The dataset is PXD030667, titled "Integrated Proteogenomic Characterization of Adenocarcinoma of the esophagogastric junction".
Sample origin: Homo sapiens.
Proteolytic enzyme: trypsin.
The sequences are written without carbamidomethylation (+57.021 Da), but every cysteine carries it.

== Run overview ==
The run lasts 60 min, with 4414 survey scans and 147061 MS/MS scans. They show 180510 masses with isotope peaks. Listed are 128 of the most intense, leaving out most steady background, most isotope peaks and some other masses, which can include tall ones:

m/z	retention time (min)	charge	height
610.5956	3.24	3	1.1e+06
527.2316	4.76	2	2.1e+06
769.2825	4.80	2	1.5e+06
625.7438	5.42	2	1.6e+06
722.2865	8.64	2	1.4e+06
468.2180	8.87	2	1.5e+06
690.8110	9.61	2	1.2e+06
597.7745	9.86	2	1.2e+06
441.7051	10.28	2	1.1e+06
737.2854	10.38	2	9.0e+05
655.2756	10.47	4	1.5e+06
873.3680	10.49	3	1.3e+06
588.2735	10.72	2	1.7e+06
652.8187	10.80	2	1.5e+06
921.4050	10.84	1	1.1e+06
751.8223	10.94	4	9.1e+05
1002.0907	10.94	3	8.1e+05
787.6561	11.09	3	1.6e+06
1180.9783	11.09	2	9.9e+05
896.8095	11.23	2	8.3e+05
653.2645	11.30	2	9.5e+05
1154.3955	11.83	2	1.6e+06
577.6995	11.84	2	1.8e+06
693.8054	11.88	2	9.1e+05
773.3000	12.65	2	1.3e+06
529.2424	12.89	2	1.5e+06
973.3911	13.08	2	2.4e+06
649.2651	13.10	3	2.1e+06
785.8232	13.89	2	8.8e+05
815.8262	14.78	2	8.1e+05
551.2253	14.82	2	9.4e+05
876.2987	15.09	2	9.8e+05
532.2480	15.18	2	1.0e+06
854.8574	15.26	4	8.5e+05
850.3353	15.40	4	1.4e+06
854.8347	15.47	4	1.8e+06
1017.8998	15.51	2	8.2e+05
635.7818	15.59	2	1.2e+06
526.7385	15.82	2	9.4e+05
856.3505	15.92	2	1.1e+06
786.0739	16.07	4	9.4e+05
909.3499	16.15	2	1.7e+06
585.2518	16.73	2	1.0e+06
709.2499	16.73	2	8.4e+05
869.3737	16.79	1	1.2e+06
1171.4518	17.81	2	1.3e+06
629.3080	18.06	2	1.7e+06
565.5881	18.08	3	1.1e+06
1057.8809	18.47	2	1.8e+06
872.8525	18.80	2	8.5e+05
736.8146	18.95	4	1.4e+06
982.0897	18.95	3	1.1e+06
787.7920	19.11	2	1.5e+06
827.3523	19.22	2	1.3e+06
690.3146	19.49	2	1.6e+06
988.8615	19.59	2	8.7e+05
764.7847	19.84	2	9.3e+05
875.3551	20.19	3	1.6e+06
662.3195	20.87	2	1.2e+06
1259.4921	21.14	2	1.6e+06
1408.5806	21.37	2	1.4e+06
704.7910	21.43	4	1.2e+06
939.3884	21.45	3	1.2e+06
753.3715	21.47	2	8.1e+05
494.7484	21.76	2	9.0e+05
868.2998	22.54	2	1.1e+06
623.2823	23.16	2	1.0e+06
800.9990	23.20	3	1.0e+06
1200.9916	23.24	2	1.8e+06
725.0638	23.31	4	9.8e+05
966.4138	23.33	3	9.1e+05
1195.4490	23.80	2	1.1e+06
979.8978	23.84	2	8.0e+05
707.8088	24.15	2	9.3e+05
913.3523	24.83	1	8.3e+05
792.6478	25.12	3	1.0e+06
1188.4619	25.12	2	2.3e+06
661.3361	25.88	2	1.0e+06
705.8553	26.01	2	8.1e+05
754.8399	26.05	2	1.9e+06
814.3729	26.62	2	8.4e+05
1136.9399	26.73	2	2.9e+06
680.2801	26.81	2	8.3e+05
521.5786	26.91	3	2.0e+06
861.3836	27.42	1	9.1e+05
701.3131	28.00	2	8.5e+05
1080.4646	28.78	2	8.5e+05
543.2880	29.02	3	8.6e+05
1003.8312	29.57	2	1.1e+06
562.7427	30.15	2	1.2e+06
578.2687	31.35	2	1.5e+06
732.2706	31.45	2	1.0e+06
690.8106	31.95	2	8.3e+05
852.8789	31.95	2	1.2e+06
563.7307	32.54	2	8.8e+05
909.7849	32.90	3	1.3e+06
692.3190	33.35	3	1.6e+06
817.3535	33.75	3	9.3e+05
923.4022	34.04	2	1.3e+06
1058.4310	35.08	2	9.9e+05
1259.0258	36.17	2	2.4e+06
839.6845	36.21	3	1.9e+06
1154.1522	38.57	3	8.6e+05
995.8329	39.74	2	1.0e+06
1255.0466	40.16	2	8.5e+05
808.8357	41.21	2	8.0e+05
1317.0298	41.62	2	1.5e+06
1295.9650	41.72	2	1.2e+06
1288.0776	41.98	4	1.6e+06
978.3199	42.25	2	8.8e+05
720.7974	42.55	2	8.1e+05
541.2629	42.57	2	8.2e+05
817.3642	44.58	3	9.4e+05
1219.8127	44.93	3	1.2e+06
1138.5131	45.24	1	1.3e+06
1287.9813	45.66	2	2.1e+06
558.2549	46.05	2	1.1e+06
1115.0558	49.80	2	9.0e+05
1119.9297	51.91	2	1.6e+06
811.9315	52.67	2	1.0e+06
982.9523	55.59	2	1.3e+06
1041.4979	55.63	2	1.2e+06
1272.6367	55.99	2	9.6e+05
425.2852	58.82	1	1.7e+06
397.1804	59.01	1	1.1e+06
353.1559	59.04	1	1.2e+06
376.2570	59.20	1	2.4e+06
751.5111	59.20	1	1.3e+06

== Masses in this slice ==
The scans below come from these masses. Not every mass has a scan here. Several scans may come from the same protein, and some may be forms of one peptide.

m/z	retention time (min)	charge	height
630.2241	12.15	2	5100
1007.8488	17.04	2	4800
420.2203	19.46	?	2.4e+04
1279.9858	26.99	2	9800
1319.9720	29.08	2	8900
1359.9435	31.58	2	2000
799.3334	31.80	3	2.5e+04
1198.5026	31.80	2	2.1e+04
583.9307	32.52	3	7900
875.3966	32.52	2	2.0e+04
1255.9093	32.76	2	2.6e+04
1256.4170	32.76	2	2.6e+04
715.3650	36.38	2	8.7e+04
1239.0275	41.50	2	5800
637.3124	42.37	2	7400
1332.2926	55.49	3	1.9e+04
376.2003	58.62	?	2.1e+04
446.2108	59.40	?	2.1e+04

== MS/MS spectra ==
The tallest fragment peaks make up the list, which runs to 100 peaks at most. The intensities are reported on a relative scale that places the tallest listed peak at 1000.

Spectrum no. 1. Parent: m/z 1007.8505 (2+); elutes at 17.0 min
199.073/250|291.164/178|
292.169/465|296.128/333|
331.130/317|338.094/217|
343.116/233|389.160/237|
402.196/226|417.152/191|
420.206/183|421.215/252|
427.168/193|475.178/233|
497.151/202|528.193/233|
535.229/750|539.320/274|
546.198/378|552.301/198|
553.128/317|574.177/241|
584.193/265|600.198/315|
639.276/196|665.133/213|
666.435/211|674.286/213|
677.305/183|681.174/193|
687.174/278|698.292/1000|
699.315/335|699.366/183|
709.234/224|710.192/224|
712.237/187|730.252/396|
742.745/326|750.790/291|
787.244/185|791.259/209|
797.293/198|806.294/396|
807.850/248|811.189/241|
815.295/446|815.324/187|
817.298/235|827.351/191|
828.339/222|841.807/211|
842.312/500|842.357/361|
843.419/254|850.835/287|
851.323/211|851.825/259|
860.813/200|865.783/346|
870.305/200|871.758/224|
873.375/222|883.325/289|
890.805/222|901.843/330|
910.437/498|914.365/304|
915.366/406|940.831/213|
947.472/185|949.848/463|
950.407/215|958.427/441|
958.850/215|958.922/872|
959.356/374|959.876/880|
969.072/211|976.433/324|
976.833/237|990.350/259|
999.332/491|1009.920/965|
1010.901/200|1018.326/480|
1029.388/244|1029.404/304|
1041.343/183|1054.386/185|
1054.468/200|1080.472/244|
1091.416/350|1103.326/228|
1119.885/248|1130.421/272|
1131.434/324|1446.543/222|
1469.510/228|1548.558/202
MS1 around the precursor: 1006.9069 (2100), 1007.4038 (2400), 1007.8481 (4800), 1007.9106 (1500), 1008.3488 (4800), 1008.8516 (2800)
Interpretation: DTAEEDS[+79.9663]GTDSEYDESGK (prob. 80%); alternatively DTAEEDSGT[+79.9663]DSEYDESGK (prob. 20%)
Positional isomers that this scan does not fully resolve.
From: Ubiquitin carboxyl-terminal hydrolase 47 (USP47, Q96K76)
Matched peaks for the first candidate: y3 +SGK 291.164 | y4 +E 420.206 | y5 +D 535.229 | y6 +Y 698.292 | y7 +E 827.351 | y8 +S 914.365 | y9 +D 1029.404 | y10 +T 1130.421 | y13 +DS[+79.9663]G 1469.510 | b4 417.152 | b5 +E 546.198 | y4-H2O 402.196 | y14-H3PO4^2+ 750.790 | y14-NH3^2+ 791.259 | y15-H3PO4^2+ 815.295 | y16-H3PO4^2+ 850.835 | y16-H2O^2+ 890.805 | b2-H2O 199.073 | b5-H2O 528.193 | b7-H3PO4 730.252 | prec-H3PO4^2+ 958.850 | prec-NH3^2+ 999.332 | prec-H3PO4^2+ M+1 959.356

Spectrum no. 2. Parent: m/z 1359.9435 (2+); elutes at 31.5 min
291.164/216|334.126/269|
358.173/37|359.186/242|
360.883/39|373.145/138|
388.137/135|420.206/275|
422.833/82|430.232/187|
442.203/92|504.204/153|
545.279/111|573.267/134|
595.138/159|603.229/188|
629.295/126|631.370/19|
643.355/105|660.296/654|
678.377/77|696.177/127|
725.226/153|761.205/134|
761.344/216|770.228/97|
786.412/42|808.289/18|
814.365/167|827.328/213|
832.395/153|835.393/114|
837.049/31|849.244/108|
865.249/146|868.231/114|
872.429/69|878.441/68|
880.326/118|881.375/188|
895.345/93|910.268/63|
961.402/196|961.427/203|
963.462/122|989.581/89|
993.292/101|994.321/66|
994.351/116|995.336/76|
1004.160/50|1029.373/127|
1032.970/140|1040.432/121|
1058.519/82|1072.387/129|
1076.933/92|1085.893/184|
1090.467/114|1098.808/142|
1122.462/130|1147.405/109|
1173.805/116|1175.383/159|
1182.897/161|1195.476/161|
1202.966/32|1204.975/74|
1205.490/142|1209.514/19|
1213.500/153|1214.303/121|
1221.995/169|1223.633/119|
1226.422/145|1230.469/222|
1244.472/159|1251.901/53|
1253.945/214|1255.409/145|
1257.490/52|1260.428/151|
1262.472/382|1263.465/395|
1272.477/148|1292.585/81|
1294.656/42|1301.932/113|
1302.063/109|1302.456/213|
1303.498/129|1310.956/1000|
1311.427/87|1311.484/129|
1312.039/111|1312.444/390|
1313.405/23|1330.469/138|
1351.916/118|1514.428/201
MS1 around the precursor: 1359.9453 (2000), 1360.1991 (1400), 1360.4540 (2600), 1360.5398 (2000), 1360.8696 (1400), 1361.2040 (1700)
Interpretation: KETWDTAEEDS[+79.9663]GT[+79.9663]DS[+79.9663]EYDESGK (prob. 70%); alternatively KETWDTAEEDS[+79.9663]GT[+79.9663]DSEY[+79.9663]DESGK (prob. 15%)
Positional isomers that this scan does not fully resolve.
From: Ubiquitin carboxyl-terminal hydrolase 47 (USP47, Q96K76)
Matched peaks for the first candidate: y3 +SGK 291.164 | y4 +E 420.206 | y7 +EYD 827.328 | y8 +S[+79.9663] 994.351 | y12 1514.428 | b3 +KET 359.186 | b4 +W 545.279 | b5 +D 660.296 | b6 +T 761.344 | b7 +A 832.395 | b8 +E 961.427 | b9 +E 1090.467 | b10 +D 1205.490 | b7-H2O 814.365 | prec-H3PO4^2+ 1310.956 | int(TWDT) 504.204

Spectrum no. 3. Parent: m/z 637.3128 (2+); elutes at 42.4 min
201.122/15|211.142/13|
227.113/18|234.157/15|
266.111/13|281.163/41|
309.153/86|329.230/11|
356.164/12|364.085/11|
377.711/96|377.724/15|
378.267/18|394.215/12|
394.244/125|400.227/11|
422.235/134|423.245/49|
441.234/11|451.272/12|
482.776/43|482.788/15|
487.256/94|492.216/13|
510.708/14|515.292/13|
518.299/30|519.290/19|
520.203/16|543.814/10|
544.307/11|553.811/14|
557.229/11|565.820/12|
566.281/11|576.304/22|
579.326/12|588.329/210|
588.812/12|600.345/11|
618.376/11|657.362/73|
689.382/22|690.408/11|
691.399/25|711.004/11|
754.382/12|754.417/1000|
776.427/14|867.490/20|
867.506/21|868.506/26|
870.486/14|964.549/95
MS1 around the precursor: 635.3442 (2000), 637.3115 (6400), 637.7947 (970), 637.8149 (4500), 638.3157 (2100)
Interpretation: AS[+79.9663]APLPGLSAPGR (prob. 99%)
From: Heat shock protein beta-6 (HSPB6, O14558)
Matched peaks: y4 400.227 | y5 +S 487.256 | y6 +L 600.345 | y7 +G 657.362 | y8 +P 754.417 | y8^2+ 377.711 | y9 +L 867.506 | y10 +P 964.549 | y10^2+ 482.788 | y11^2+ +A 518.299 | b4-H3PO4 309.153 | b5-H3PO4 422.235 | b6-H3PO4 519.290 | b7-H3PO4 576.304 | b8-H3PO4 689.382 | b9-H3PO4 776.427 | prec-H3PO4^2+ 588.329 | int(LS) 201.122 | int(PL) 211.142

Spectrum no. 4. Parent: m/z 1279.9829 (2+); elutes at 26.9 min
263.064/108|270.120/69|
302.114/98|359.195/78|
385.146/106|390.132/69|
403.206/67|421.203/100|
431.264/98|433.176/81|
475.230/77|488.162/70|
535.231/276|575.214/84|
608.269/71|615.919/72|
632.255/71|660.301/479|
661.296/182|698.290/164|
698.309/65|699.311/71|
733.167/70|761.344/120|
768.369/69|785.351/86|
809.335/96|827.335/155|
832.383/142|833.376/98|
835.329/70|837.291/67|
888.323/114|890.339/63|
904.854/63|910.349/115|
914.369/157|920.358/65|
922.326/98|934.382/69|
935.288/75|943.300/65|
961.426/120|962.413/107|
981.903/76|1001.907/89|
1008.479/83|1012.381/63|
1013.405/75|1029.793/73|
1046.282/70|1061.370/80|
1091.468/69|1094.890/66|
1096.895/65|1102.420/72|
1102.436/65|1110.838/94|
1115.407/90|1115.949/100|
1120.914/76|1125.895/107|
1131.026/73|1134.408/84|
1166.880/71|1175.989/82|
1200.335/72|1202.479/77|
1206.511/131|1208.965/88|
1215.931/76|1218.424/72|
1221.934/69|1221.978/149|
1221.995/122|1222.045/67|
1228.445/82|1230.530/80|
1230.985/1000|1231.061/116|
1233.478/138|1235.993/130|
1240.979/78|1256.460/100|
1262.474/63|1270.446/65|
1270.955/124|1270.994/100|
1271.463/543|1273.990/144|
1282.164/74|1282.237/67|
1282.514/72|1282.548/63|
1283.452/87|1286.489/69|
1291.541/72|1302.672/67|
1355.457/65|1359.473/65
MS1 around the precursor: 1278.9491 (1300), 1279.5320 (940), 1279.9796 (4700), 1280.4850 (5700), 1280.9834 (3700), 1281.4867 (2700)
Interpretation: KETWDTAEEDS[+79.9663]GTDSEYDESGK (prob. 80%); alternatively KETWDTAEEDSGT[+79.9663]DSEYDESGK (prob. 15%)
Positional isomers that this scan does not fully resolve.
From: Ubiquitin carboxyl-terminal hydrolase 47 (USP47, Q96K76)
Matched peaks for the first candidate: y5 535.231 | y6 +Y 698.290 | y7 +E 827.335 | y8 +S 914.369 | y21^2+ 1215.931 | b3 +KET 359.195 | b5 +WD 660.301 | b6 +T 761.344 | b7 +A 832.383 | b8 +E 961.426 | y7-H2O 809.335 | y9-NH3 1012.381 | y20-H3PO4^2+ 1102.420 | b11-NH3 1355.457 | b16-H2O^2+ 922.326 | b18-H2O^2+ 1061.370 | b19-H2O^2+ 1125.895 | prec-H3PO4^2+ 1230.985 | prec-H2O^2+ 1270.994 | prec-NH3^2+ 1271.463

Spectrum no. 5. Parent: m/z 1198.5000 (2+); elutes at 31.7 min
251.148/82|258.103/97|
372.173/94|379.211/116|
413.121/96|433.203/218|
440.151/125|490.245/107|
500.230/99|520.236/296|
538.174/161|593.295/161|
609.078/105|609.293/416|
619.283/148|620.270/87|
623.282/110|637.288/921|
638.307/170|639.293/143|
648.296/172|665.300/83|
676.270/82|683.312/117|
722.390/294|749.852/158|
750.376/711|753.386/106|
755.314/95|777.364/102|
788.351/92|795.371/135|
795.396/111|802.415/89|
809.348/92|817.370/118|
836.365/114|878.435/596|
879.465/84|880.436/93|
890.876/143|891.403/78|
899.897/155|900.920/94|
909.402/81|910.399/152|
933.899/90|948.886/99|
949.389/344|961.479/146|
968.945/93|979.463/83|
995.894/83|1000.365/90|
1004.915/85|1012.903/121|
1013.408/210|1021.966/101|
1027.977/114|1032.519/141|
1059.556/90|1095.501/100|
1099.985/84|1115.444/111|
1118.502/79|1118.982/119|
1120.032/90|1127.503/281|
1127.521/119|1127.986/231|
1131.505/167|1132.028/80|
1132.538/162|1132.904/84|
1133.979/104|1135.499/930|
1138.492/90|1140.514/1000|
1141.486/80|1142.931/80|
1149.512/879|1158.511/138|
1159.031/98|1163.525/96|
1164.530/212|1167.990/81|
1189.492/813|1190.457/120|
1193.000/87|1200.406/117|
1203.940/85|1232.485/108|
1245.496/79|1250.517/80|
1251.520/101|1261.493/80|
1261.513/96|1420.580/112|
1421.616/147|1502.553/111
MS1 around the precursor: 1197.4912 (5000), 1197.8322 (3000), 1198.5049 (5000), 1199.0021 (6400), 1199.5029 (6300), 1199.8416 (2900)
Interpretation: ELEQHIQTS[+79.9663]DPENFQSEER (prob. 75%); alternatively ELEQHIQT[+79.9663]SDPENFQSEER (prob. 20%)
Positional isomers that this scan does not fully resolve.
From: Ubiquitin carboxyl-terminal hydrolase 47 (USP47, Q96K76)
Matched peaks for the first candidate: y3 +EER 433.203 | y4 +S 520.236 | y5 +Q 648.296 | y6 +F 795.371 | y7 +N 909.402 | y9 +PE 1135.499 | y10 +D 1250.517 | y15^2+ 948.886 | y16^2+ +Q 1012.903 | y18^2+ +LE 1133.979 | b3 +ELE 372.173 | b4 +Q 500.230 | b5 +H 637.288 | b6 +I 750.376 | b7 +Q 878.435 | b10 +TS[+79.9663]D 1261.513 | y6-H2O 777.364 | y7-H2O 891.403 | y12-H3PO4 1420.580 | y15-H3PO4^2+ 899.897 | b5-H2O 619.283 | b5-NH3 620.270 | b8-H2O 961.479 | b10-H3PO4 1163.525 | a5 609.293 | prec-H3PO4^2+ 1149.512 | prec-H2O^2+ 1189.492 | int(HI) 251.148 | y16^2+ M+1 1013.408 | y10 M+1 1251.520

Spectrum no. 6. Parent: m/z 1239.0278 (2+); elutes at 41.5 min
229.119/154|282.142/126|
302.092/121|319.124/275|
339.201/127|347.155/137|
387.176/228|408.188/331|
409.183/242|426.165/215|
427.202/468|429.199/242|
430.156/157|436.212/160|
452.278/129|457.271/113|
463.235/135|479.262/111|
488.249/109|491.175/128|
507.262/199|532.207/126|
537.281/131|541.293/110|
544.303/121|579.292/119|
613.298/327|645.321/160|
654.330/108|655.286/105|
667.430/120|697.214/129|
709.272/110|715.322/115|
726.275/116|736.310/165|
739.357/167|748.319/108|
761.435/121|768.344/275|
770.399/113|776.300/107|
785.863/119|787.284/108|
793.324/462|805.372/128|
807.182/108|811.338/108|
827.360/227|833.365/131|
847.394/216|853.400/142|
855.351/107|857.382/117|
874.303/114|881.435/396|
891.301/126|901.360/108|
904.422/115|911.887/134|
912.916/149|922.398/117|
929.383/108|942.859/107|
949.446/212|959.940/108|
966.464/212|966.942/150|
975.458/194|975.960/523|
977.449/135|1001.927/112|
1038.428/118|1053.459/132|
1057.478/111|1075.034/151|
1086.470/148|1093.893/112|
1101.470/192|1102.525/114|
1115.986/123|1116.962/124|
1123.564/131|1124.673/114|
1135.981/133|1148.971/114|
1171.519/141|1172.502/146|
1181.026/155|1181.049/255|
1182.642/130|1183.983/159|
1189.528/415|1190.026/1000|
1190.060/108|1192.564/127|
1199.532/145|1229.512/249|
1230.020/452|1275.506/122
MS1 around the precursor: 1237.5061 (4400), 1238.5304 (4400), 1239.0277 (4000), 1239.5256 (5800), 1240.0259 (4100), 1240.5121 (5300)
Interpretation: DGEQPQILLEDS[+79.9663]SAGEDSVHDR (prob. 50%); alternatively DGEQPQILLEDSS[+79.9663]AGEDSVHDR (prob. 35%)
Positional isomers that this scan does not fully resolve.
From: Ubiquitin carboxyl-terminal hydrolase 47 (USP47, Q96K76)
Matched peaks for the first candidate: y3 +HDR 427.202 | y5 +SV 613.298 | y7 +ED 857.382 | y15^2+ 855.351 | y16^2+ +I 911.887 | b4 430.156 | b7 +PQI 768.344 | b8 +L 881.435 | b10 +LE 1123.564 | y18-H3PO4^2+ 975.458 | y21-H2O^2+ 1172.502 | prec-H3PO4^2+ 1190.026 | prec-H2O^2+ 1230.020 | int(PQI) 339.201

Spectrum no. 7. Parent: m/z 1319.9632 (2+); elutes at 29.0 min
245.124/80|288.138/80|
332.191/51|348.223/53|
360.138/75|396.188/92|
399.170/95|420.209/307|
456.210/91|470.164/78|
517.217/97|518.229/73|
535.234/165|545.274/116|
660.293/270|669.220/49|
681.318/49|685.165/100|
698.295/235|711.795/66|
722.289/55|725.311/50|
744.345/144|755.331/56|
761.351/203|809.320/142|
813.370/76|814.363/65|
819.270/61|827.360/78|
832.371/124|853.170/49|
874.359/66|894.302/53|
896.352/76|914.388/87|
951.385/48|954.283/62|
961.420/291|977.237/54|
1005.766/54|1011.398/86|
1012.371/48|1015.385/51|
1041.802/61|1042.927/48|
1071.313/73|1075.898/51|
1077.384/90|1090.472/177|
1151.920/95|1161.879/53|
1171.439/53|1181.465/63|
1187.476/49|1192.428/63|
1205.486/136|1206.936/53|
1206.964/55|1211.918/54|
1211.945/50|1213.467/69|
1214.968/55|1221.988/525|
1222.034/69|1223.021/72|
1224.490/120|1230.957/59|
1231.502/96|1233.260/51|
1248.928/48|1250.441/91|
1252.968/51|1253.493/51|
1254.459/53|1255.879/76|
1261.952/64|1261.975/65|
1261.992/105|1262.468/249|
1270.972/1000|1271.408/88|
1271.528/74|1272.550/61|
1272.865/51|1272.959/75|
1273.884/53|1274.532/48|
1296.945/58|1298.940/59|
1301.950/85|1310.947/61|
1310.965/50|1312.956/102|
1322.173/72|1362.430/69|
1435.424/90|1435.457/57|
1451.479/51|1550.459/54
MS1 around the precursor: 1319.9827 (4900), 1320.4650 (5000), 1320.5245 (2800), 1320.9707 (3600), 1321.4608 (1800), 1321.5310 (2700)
Interpretation: KETWDTAEEDS[+79.9663]GTDS[+79.9663]EYDESGK (prob. 70%); alternatively KETWDTAEEDSGT[+79.9663]DS[+79.9663]EYDESGK (prob. 20%); alternatively KETWDTAEEDS[+79.9663]GT[+79.9663]DSEYDESGK (prob. 5%)
Positional isomers that this scan does not fully resolve.
From: Ubiquitin carboxyl-terminal hydrolase 47 (USP47, Q96K76)
Matched peaks for the first candidate: y4 420.209 | y5 +D 535.234 | y6 +Y 698.295 | b4 545.274 | b5 +D 660.293 | b6 +T 761.351 | b7 +A 832.371 | b8 +E 961.420 | b9 +E 1090.472 | b10 +D 1205.486 | y5-H2O 517.217 | y7-H2O 809.320 | y8-H3PO4 896.352 | y9-H3PO4 1011.398 | y13-H3PO4 1451.479 | y21-H3PO4^2+ 1206.936 | b7-H2O 814.363 | b10-H2O 1187.476 | b11-H3PO4 1274.532 | prec-H3PO4^2+ 1270.972 | prec-H2O^2+ 1310.965

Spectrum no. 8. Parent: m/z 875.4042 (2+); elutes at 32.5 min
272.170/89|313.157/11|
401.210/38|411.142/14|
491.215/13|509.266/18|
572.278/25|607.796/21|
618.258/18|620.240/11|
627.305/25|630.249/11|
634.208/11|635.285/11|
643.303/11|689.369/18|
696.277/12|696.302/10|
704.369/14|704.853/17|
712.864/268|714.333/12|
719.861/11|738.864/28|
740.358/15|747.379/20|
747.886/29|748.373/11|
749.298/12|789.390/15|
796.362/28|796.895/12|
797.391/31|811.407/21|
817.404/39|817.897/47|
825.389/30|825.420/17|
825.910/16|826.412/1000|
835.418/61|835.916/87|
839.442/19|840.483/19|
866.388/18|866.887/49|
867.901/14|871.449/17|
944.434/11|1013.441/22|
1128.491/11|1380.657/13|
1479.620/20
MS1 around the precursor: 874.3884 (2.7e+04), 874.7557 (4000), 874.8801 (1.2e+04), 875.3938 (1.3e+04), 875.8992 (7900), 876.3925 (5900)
Interpretation: SAS[+79.9663]PLALCSRPEEPR (prob. 98%)
From: Prostaglandin D2 receptor 2 (PTGDR2, Q9Y5Y4)
Matched peaks: y2 +PR 272.170 | y3 +E 401.210 | y5 +PE 627.305 | y9^2+ 572.278 | y10^2+ +A 607.796 | y12^2+ +PL 712.864 | y13^2+ +S[+79.9663] 796.362 | y8-NH3 1013.441 | y13-H3PO4^2+ 747.379 | b6-H3PO4 509.266 | b13-H3PO4 1380.657 | prec-H3PO4^2+ 826.412 | prec-H2O^2+ 866.388 | prec-NH3^2+ 866.887 | y13-H3PO4^2+ M+1 747.886

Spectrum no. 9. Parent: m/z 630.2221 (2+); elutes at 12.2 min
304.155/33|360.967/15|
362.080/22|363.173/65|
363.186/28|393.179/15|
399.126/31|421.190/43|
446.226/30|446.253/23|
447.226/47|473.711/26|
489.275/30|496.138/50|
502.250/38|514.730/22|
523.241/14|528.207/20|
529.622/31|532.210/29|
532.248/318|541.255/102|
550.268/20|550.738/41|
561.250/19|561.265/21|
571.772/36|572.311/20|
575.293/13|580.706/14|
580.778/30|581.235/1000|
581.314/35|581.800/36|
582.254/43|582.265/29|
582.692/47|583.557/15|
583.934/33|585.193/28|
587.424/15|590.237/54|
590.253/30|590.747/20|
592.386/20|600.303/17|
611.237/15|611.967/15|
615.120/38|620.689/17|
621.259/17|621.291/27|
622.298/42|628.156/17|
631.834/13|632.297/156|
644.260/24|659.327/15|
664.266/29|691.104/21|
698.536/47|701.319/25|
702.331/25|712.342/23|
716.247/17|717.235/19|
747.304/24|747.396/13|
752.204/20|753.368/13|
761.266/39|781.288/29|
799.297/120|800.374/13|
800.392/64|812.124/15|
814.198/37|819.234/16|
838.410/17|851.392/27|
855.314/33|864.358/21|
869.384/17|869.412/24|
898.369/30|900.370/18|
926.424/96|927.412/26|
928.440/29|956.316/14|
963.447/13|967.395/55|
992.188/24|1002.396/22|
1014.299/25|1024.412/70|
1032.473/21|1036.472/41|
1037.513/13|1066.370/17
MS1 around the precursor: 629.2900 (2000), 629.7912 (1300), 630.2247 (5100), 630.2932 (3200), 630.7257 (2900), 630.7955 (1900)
Interpretation: HGS[+79.9663]VS[+79.9663]ADEAAR (prob. 99%)
From: Ceroid-lipofuscinosis neuronal protein 6 (CLN6, Q9NWW5)
Matched peaks: y5 561.265 | y6 +A 632.297 | y7 +S[+79.9663] 799.297 | y8 +V 898.369 | b5 628.156 | b9 1014.299 | y7-H3PO4 701.319 | y7-H2O 781.288 | y8-H3PO4 800.392 | y9-H3PO4 967.395 | y10-H3PO4 1024.412 | b4-H3PO4 363.173 | b7-H3PO4 716.247 | prec-H3PO4^2+ 581.235

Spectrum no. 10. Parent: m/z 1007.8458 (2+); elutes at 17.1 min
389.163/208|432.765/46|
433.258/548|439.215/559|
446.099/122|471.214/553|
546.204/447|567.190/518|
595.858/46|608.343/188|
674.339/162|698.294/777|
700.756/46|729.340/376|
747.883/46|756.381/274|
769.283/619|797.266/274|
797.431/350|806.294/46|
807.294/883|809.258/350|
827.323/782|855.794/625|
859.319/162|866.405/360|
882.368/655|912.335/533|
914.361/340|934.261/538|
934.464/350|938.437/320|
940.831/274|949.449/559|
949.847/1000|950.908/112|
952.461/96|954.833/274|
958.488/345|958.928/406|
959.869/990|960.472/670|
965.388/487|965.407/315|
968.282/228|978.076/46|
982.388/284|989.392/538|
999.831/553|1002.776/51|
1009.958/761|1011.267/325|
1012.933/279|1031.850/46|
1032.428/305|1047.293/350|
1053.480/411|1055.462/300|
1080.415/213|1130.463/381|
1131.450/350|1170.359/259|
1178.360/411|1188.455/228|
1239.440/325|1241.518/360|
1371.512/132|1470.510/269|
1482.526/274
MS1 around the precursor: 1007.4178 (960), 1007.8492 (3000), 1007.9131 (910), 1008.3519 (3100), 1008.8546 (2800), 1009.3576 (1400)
Interpretation: DTAEEDS[+79.9663]GTDSEYDESGK (prob. 50%); alternatively DTAEEDSGT[+79.9663]DSEYDESGK (prob. 5%)
Positional isomers that this scan does not fully resolve.
From: Ubiquitin carboxyl-terminal hydrolase 47 (USP47, Q96K76), if the peptide is right
Matched peaks for the first candidate: y6 698.294 | y8 +SE 914.361 | y10 +TD 1130.463 | b5 546.204 | y13-H3PO4 1371.512 | y15-NH3^2+ 855.794 | b9-H2O 968.282 | b11-H2O 1170.359

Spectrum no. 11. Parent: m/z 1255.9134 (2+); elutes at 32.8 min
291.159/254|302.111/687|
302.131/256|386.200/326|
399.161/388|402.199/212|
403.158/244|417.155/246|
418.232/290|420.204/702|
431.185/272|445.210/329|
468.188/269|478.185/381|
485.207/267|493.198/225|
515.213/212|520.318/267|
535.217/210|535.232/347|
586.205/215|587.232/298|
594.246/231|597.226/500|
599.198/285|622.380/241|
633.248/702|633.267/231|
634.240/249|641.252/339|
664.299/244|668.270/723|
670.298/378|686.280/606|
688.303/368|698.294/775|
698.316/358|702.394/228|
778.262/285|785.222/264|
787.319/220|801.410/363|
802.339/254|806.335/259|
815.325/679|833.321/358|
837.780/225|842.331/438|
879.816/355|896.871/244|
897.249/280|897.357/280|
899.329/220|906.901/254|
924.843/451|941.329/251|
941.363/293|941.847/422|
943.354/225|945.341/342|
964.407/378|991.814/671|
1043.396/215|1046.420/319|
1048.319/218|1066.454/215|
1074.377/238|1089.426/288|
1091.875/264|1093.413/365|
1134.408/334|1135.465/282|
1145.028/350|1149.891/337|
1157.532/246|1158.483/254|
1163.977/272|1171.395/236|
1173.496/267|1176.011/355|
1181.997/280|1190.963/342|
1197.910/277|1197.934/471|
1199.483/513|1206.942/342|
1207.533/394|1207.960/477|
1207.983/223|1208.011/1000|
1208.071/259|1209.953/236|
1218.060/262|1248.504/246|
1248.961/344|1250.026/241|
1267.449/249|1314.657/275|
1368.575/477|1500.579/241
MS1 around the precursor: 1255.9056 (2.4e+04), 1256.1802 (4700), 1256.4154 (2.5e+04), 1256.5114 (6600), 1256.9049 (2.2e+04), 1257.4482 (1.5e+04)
Interpretation: ETWDTAEEDS[+79.9663]GTDS[+79.9663]EYDESGK (prob. 45%); alternatively ETWDTAEEDSGT[+79.9663]DS[+79.9663]EYDESGK (prob. 25%); alternatively ETWDTAEEDS[+79.9663]GT[+79.9663]DSEYDESGK (prob. 15%)
Positional isomers that this scan does not fully resolve.
From: Ubiquitin carboxyl-terminal hydrolase 47 (USP47, Q96K76)
Matched peaks for the first candidate: y3 +SGK 291.159 | y4 +E 420.204 | y5 +D 535.232 | y6 +Y 698.294 | y11 1267.449 | b5 633.248 | b7 +AE 833.321 | y4-H2O 402.199 | y17-H3PO4^2+ 941.329 | y19-H3PO4^2+ 1091.875 | b3-H2O 399.161 | b6-H2O 686.280 | b7-H2O 815.325 | prec-H3PO4^2+ 1206.942

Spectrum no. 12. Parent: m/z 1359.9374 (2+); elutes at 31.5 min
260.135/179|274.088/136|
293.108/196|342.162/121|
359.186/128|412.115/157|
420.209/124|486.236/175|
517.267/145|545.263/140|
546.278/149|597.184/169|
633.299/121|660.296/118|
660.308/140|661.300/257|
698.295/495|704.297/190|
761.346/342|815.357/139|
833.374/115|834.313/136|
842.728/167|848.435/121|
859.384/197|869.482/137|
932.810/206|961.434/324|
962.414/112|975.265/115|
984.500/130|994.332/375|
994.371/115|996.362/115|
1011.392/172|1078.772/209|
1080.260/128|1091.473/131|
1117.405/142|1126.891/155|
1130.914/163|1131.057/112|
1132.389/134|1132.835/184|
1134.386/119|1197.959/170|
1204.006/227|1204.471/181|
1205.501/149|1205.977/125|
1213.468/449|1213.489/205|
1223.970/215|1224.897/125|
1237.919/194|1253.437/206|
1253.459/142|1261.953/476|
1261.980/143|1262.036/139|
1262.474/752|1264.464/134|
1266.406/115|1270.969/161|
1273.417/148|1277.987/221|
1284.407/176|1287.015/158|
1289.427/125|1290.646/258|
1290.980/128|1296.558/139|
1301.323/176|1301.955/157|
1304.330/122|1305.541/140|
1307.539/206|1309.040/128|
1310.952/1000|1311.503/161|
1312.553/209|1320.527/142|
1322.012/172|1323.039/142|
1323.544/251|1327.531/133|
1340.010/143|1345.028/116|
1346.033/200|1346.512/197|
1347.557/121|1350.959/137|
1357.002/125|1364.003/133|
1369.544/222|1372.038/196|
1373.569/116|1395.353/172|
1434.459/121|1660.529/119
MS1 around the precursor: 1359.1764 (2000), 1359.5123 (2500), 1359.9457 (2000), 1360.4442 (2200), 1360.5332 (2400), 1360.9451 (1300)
Interpretation: KETWDTAEEDS[+79.9663]GT[+79.9663]DS[+79.9663]EYDESGK (prob. 90%)
From: Ubiquitin carboxyl-terminal hydrolase 47 (USP47, Q96K76)
Matched peaks: y4 420.209 | y6 +YD 698.295 | y8 +S[+79.9663]E 994.332 | b3 +KET 359.186 | b4 +W 545.263 | b5 +D 660.296 | b6 +T 761.346 | b8 +AE 961.434 | b10 +ED 1205.501 | y9-H3PO4 1011.392 | b3-NH3 342.162 | b7-NH3 815.357 | b21-H3PO4^2+ 1237.919 | prec-H3PO4^2+ 1310.952 | prec-H2O^2+ 1350.959

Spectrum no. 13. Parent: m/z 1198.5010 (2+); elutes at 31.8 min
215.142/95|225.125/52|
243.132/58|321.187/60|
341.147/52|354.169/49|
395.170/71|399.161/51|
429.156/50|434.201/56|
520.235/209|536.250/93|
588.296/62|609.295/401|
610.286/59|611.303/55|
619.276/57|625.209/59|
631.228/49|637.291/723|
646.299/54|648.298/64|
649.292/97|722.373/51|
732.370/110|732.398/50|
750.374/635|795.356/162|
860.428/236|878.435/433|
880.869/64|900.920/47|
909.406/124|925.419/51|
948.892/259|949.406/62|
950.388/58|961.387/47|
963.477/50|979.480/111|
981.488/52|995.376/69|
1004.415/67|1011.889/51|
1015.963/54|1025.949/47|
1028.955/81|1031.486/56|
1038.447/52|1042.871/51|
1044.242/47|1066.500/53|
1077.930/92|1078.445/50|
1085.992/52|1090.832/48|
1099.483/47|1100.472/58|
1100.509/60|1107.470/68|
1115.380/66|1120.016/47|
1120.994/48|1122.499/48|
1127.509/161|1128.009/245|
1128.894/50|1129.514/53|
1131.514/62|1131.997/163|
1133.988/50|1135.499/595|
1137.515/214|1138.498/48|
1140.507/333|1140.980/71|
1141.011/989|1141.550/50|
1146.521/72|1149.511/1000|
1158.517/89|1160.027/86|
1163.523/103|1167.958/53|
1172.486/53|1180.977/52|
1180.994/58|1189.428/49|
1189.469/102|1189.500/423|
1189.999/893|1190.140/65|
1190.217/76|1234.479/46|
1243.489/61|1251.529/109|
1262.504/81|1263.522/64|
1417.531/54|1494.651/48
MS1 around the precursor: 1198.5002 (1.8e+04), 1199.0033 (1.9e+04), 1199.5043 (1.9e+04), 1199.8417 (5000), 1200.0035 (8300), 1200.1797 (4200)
Interpretation: ELEQHIQTS[+79.9663]DPENFQSEER (prob. 95%); alternatively ELEQHIQT[+79.9663]SDPENFQSEER (prob. 5%)
Positional isomers that this scan does not fully resolve.
From: Ubiquitin carboxyl-terminal hydrolase 47 (USP47, Q96K76)
Matched peaks for the first candidate: y4 520.235 | y5 +Q 648.298 | y6 +F 795.356 | y7 +N 909.406 | y8 +E 1038.447 | y9 +P 1135.499 | y11 +S[+79.9663]D 1417.531 | y15^2+ 948.892 | y18^2+ +LEQ 1133.988 | b2 +EL 243.132 | b5 +EQH 637.291 | b6 +I 750.374 | b7 +Q 878.435 | b8 +T 979.480 | y16-NH3^2+ 1004.415 | b2-H2O 225.125 | b3-H2O 354.169 | b5-H2O 619.276 | b6-H2O 732.370 | b7-H2O 860.428 | b10-H3PO4 1163.523 | b10-H2O 1243.489 | a2 215.142 | a5 609.295 | prec-H3PO4^2+ 1149.511 | prec-H2O^2+ 1189.500 | prec-NH3^2+ 1189.999 | int(PEN) 341.147

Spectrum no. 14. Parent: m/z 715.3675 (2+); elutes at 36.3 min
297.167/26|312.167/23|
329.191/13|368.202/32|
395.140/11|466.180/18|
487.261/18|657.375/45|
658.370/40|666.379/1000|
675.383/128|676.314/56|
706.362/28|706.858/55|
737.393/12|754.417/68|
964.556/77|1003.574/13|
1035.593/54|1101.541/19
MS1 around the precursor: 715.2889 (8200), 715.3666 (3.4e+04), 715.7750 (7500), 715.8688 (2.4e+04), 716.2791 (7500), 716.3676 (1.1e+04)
Relative to scan 3, the neutral mass is about 156.11 Da heavier. Recurring here: scan 3's y5, y8 and y10.
Interpretation: RAS[+79.9663]APLPGLSAPGR (prob. 90%)
From: Heat shock protein beta-6 (HSPB6, O14558)
Matched peaks: y3 +PGR 329.191 | y5 +SA 487.261 | y8 +PGL 754.417 | y10 +PL 964.556 | y11 +A 1035.593 | b3 +RAS[+79.9663] 395.140 | b4 +A 466.180 | b6 +PL 676.314 | b11 1101.541 | y3-NH3 312.167 | y8-NH3 737.393 | b3-H3PO4 297.167 | b4-H3PO4 368.202 | b11-H3PO4 1003.574 | prec-H3PO4^2+ 666.379 | prec-H2O^2+ 706.362 | prec-NH3^2+ 706.858

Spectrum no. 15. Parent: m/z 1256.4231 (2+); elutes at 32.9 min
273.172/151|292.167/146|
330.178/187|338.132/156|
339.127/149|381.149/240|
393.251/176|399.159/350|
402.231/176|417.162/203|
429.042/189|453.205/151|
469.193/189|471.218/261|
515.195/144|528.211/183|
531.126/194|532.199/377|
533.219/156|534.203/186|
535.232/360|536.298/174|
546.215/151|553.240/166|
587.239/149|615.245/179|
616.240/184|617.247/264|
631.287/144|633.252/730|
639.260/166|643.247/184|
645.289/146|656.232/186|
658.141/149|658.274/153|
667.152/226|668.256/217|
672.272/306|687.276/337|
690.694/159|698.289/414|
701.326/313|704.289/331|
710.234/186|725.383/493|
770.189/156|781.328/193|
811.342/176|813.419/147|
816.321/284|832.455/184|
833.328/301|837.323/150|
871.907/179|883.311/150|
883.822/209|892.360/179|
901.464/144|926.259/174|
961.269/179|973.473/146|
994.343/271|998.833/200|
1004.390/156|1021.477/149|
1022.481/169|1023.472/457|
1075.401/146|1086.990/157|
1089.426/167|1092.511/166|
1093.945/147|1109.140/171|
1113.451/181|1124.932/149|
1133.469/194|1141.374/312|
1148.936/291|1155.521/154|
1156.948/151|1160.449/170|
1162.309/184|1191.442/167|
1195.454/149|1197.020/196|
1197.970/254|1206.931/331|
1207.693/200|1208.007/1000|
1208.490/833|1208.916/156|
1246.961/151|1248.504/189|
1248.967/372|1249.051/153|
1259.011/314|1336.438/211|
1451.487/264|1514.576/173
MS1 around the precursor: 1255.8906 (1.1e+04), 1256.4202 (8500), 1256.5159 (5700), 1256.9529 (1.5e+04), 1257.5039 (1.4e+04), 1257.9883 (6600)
Interpretation: ETWDTAEEDS[+79.9663]GTDS[+79.9663]EYDESGK with an M+1 precursor (prob. 55%); alternatively ETWDTAEEDSGT[+79.9663]DS[+79.9663]EYDESGK with an M+1 precursor (prob. 20%); alternatively ETWDTAEEDS[+79.9663]GT[+79.9663]DSEYDESGK with an M+1 precursor (prob. 5%)
Positional isomers that this scan does not fully resolve.
From: Ubiquitin carboxyl-terminal hydrolase 47 (USP47, Q96K76)
Matched peaks for the first candidate: y5 535.232 | y6 +Y 698.289 | y8 +S[+79.9663]E 994.343 | b4 532.199 | b5 +T 633.252 | b6 +A 704.289 | b7 +E 833.328 | y12-H3PO4 1336.438 | y13-H3PO4 1451.487 | y18-H3PO4^2+ 998.833 | b3-H2O 399.159 | b5-H2O 615.245 | prec-H3PO4^2+ 1206.931

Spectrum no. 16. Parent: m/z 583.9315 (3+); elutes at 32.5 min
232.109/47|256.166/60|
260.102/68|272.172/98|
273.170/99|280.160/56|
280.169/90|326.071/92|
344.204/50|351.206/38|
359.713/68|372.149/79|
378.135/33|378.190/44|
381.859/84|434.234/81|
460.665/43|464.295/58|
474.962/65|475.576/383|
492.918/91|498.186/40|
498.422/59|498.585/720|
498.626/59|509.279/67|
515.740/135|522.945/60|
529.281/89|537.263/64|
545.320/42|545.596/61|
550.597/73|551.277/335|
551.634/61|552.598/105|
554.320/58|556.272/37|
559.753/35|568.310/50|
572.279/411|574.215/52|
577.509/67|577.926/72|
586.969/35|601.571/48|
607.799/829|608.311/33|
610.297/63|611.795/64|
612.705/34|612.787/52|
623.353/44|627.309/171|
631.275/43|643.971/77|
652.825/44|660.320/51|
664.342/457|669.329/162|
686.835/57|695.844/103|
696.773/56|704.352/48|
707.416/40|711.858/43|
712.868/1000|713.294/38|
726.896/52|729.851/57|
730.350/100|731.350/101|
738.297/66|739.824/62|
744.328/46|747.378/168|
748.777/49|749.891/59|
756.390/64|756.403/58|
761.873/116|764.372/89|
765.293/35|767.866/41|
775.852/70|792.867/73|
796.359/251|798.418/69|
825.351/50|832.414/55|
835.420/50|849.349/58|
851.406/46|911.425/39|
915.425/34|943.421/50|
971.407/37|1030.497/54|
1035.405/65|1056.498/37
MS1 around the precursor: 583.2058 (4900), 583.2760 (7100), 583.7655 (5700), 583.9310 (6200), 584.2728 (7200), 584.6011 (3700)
The same neutral mass as scan 8, at another charge and at about the same time. The peaks in common include that scan's y2, y5, y9^2+, y10^2+, y12^2+ and y13^2+.
Interpretation: SAS[+79.9663]PLALCSRPEEPR (prob. 98%)
From: Prostaglandin D2 receptor 2 (PTGDR2, Q9Y5Y4)
Matched peaks: y2 +PR 272.172 | y5 +PEE 627.309 | y8^2+ +CSR 515.740 | y9^2+ +L 572.279 | y10^2+ +A 607.799 | y11^2+ +L 664.342 | y12^2+ +P 712.868 | y13^2+ +S[+79.9663] 796.359 | b3 +SAS[+79.9663] 326.071 | b13^2+ 739.824 | y12-NH3^2+ 704.352 | y13-H3PO4^2+ 747.378 | b6-H3PO4 509.279 | prec-H3PO4^3+ 551.277 | prec-H2O^3+ 577.926

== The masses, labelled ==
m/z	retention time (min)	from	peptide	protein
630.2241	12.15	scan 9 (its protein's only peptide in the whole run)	HGS[+79.9663]VS[+79.9663]ADEAAR	CLN6 (rests on one peptide)
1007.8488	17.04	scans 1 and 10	DTAEEDS[+79.9663]GTDSEYDESGK (site uncertain)	USP47
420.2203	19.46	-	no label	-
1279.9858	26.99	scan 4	KETWDTAEEDS[+79.9663]GTDSEYDESGK (site uncertain)	USP47
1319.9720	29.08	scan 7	KETWDTAEEDS[+79.9663]GTDS[+79.9663]EYDESGK (site uncertain)	USP47
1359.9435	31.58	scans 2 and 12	KETWDTAEEDS[+79.9663]GT[+79.9663]DS[+79.9663]EYDESGK	USP47
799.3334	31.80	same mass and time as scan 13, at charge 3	ELEQHIQTS[+79.9663]DPENFQSEER (site uncertain)	USP47
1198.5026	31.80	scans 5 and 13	ELEQHIQTS[+79.9663]DPENFQSEER (site uncertain)	USP47
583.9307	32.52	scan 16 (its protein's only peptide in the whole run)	SAS[+79.9663]PLALCSRPEEPR	PTGDR2 (rests on one peptide)
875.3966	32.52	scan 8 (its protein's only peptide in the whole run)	SAS[+79.9663]PLALCSRPEEPR	PTGDR2 (rests on one peptide)
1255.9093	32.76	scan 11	ETWDTAEEDS[+79.9663]GTDS[+79.9663]EYDESGK (site uncertain)	USP47
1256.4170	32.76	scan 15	ETWDTAEEDS[+79.9663]GTDS[+79.9663]EYDESGK with an M+1 precursor (site uncertain)	USP47
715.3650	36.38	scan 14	RAS[+79.9663]APLPGLSAPGR	HSPB6
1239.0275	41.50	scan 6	DGEQPQILLEDS[+79.9663]SAGEDSVHDR (site uncertain)	USP47
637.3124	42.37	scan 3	AS[+79.9663]APLPGLSAPGR	HSPB6
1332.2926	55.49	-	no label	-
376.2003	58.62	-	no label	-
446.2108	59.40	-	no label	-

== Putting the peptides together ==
- Scans 1, 2, 4, 5, 6, 7, 11, 12, 13 and 15: 5 peptides of Ubiquitin carboxyl-terminal hydrolase 47 (USP47, Q96K76). These scans cover residues 131-152, 925-943 and 1003-1024 of its 1375 residues. Scan 10 may belong here too.
- Scans 3 and 14: 2 peptides of Heat shock protein beta-6 (HSPB6, O14558). These scans cover residues 14-27 of its 160 residues.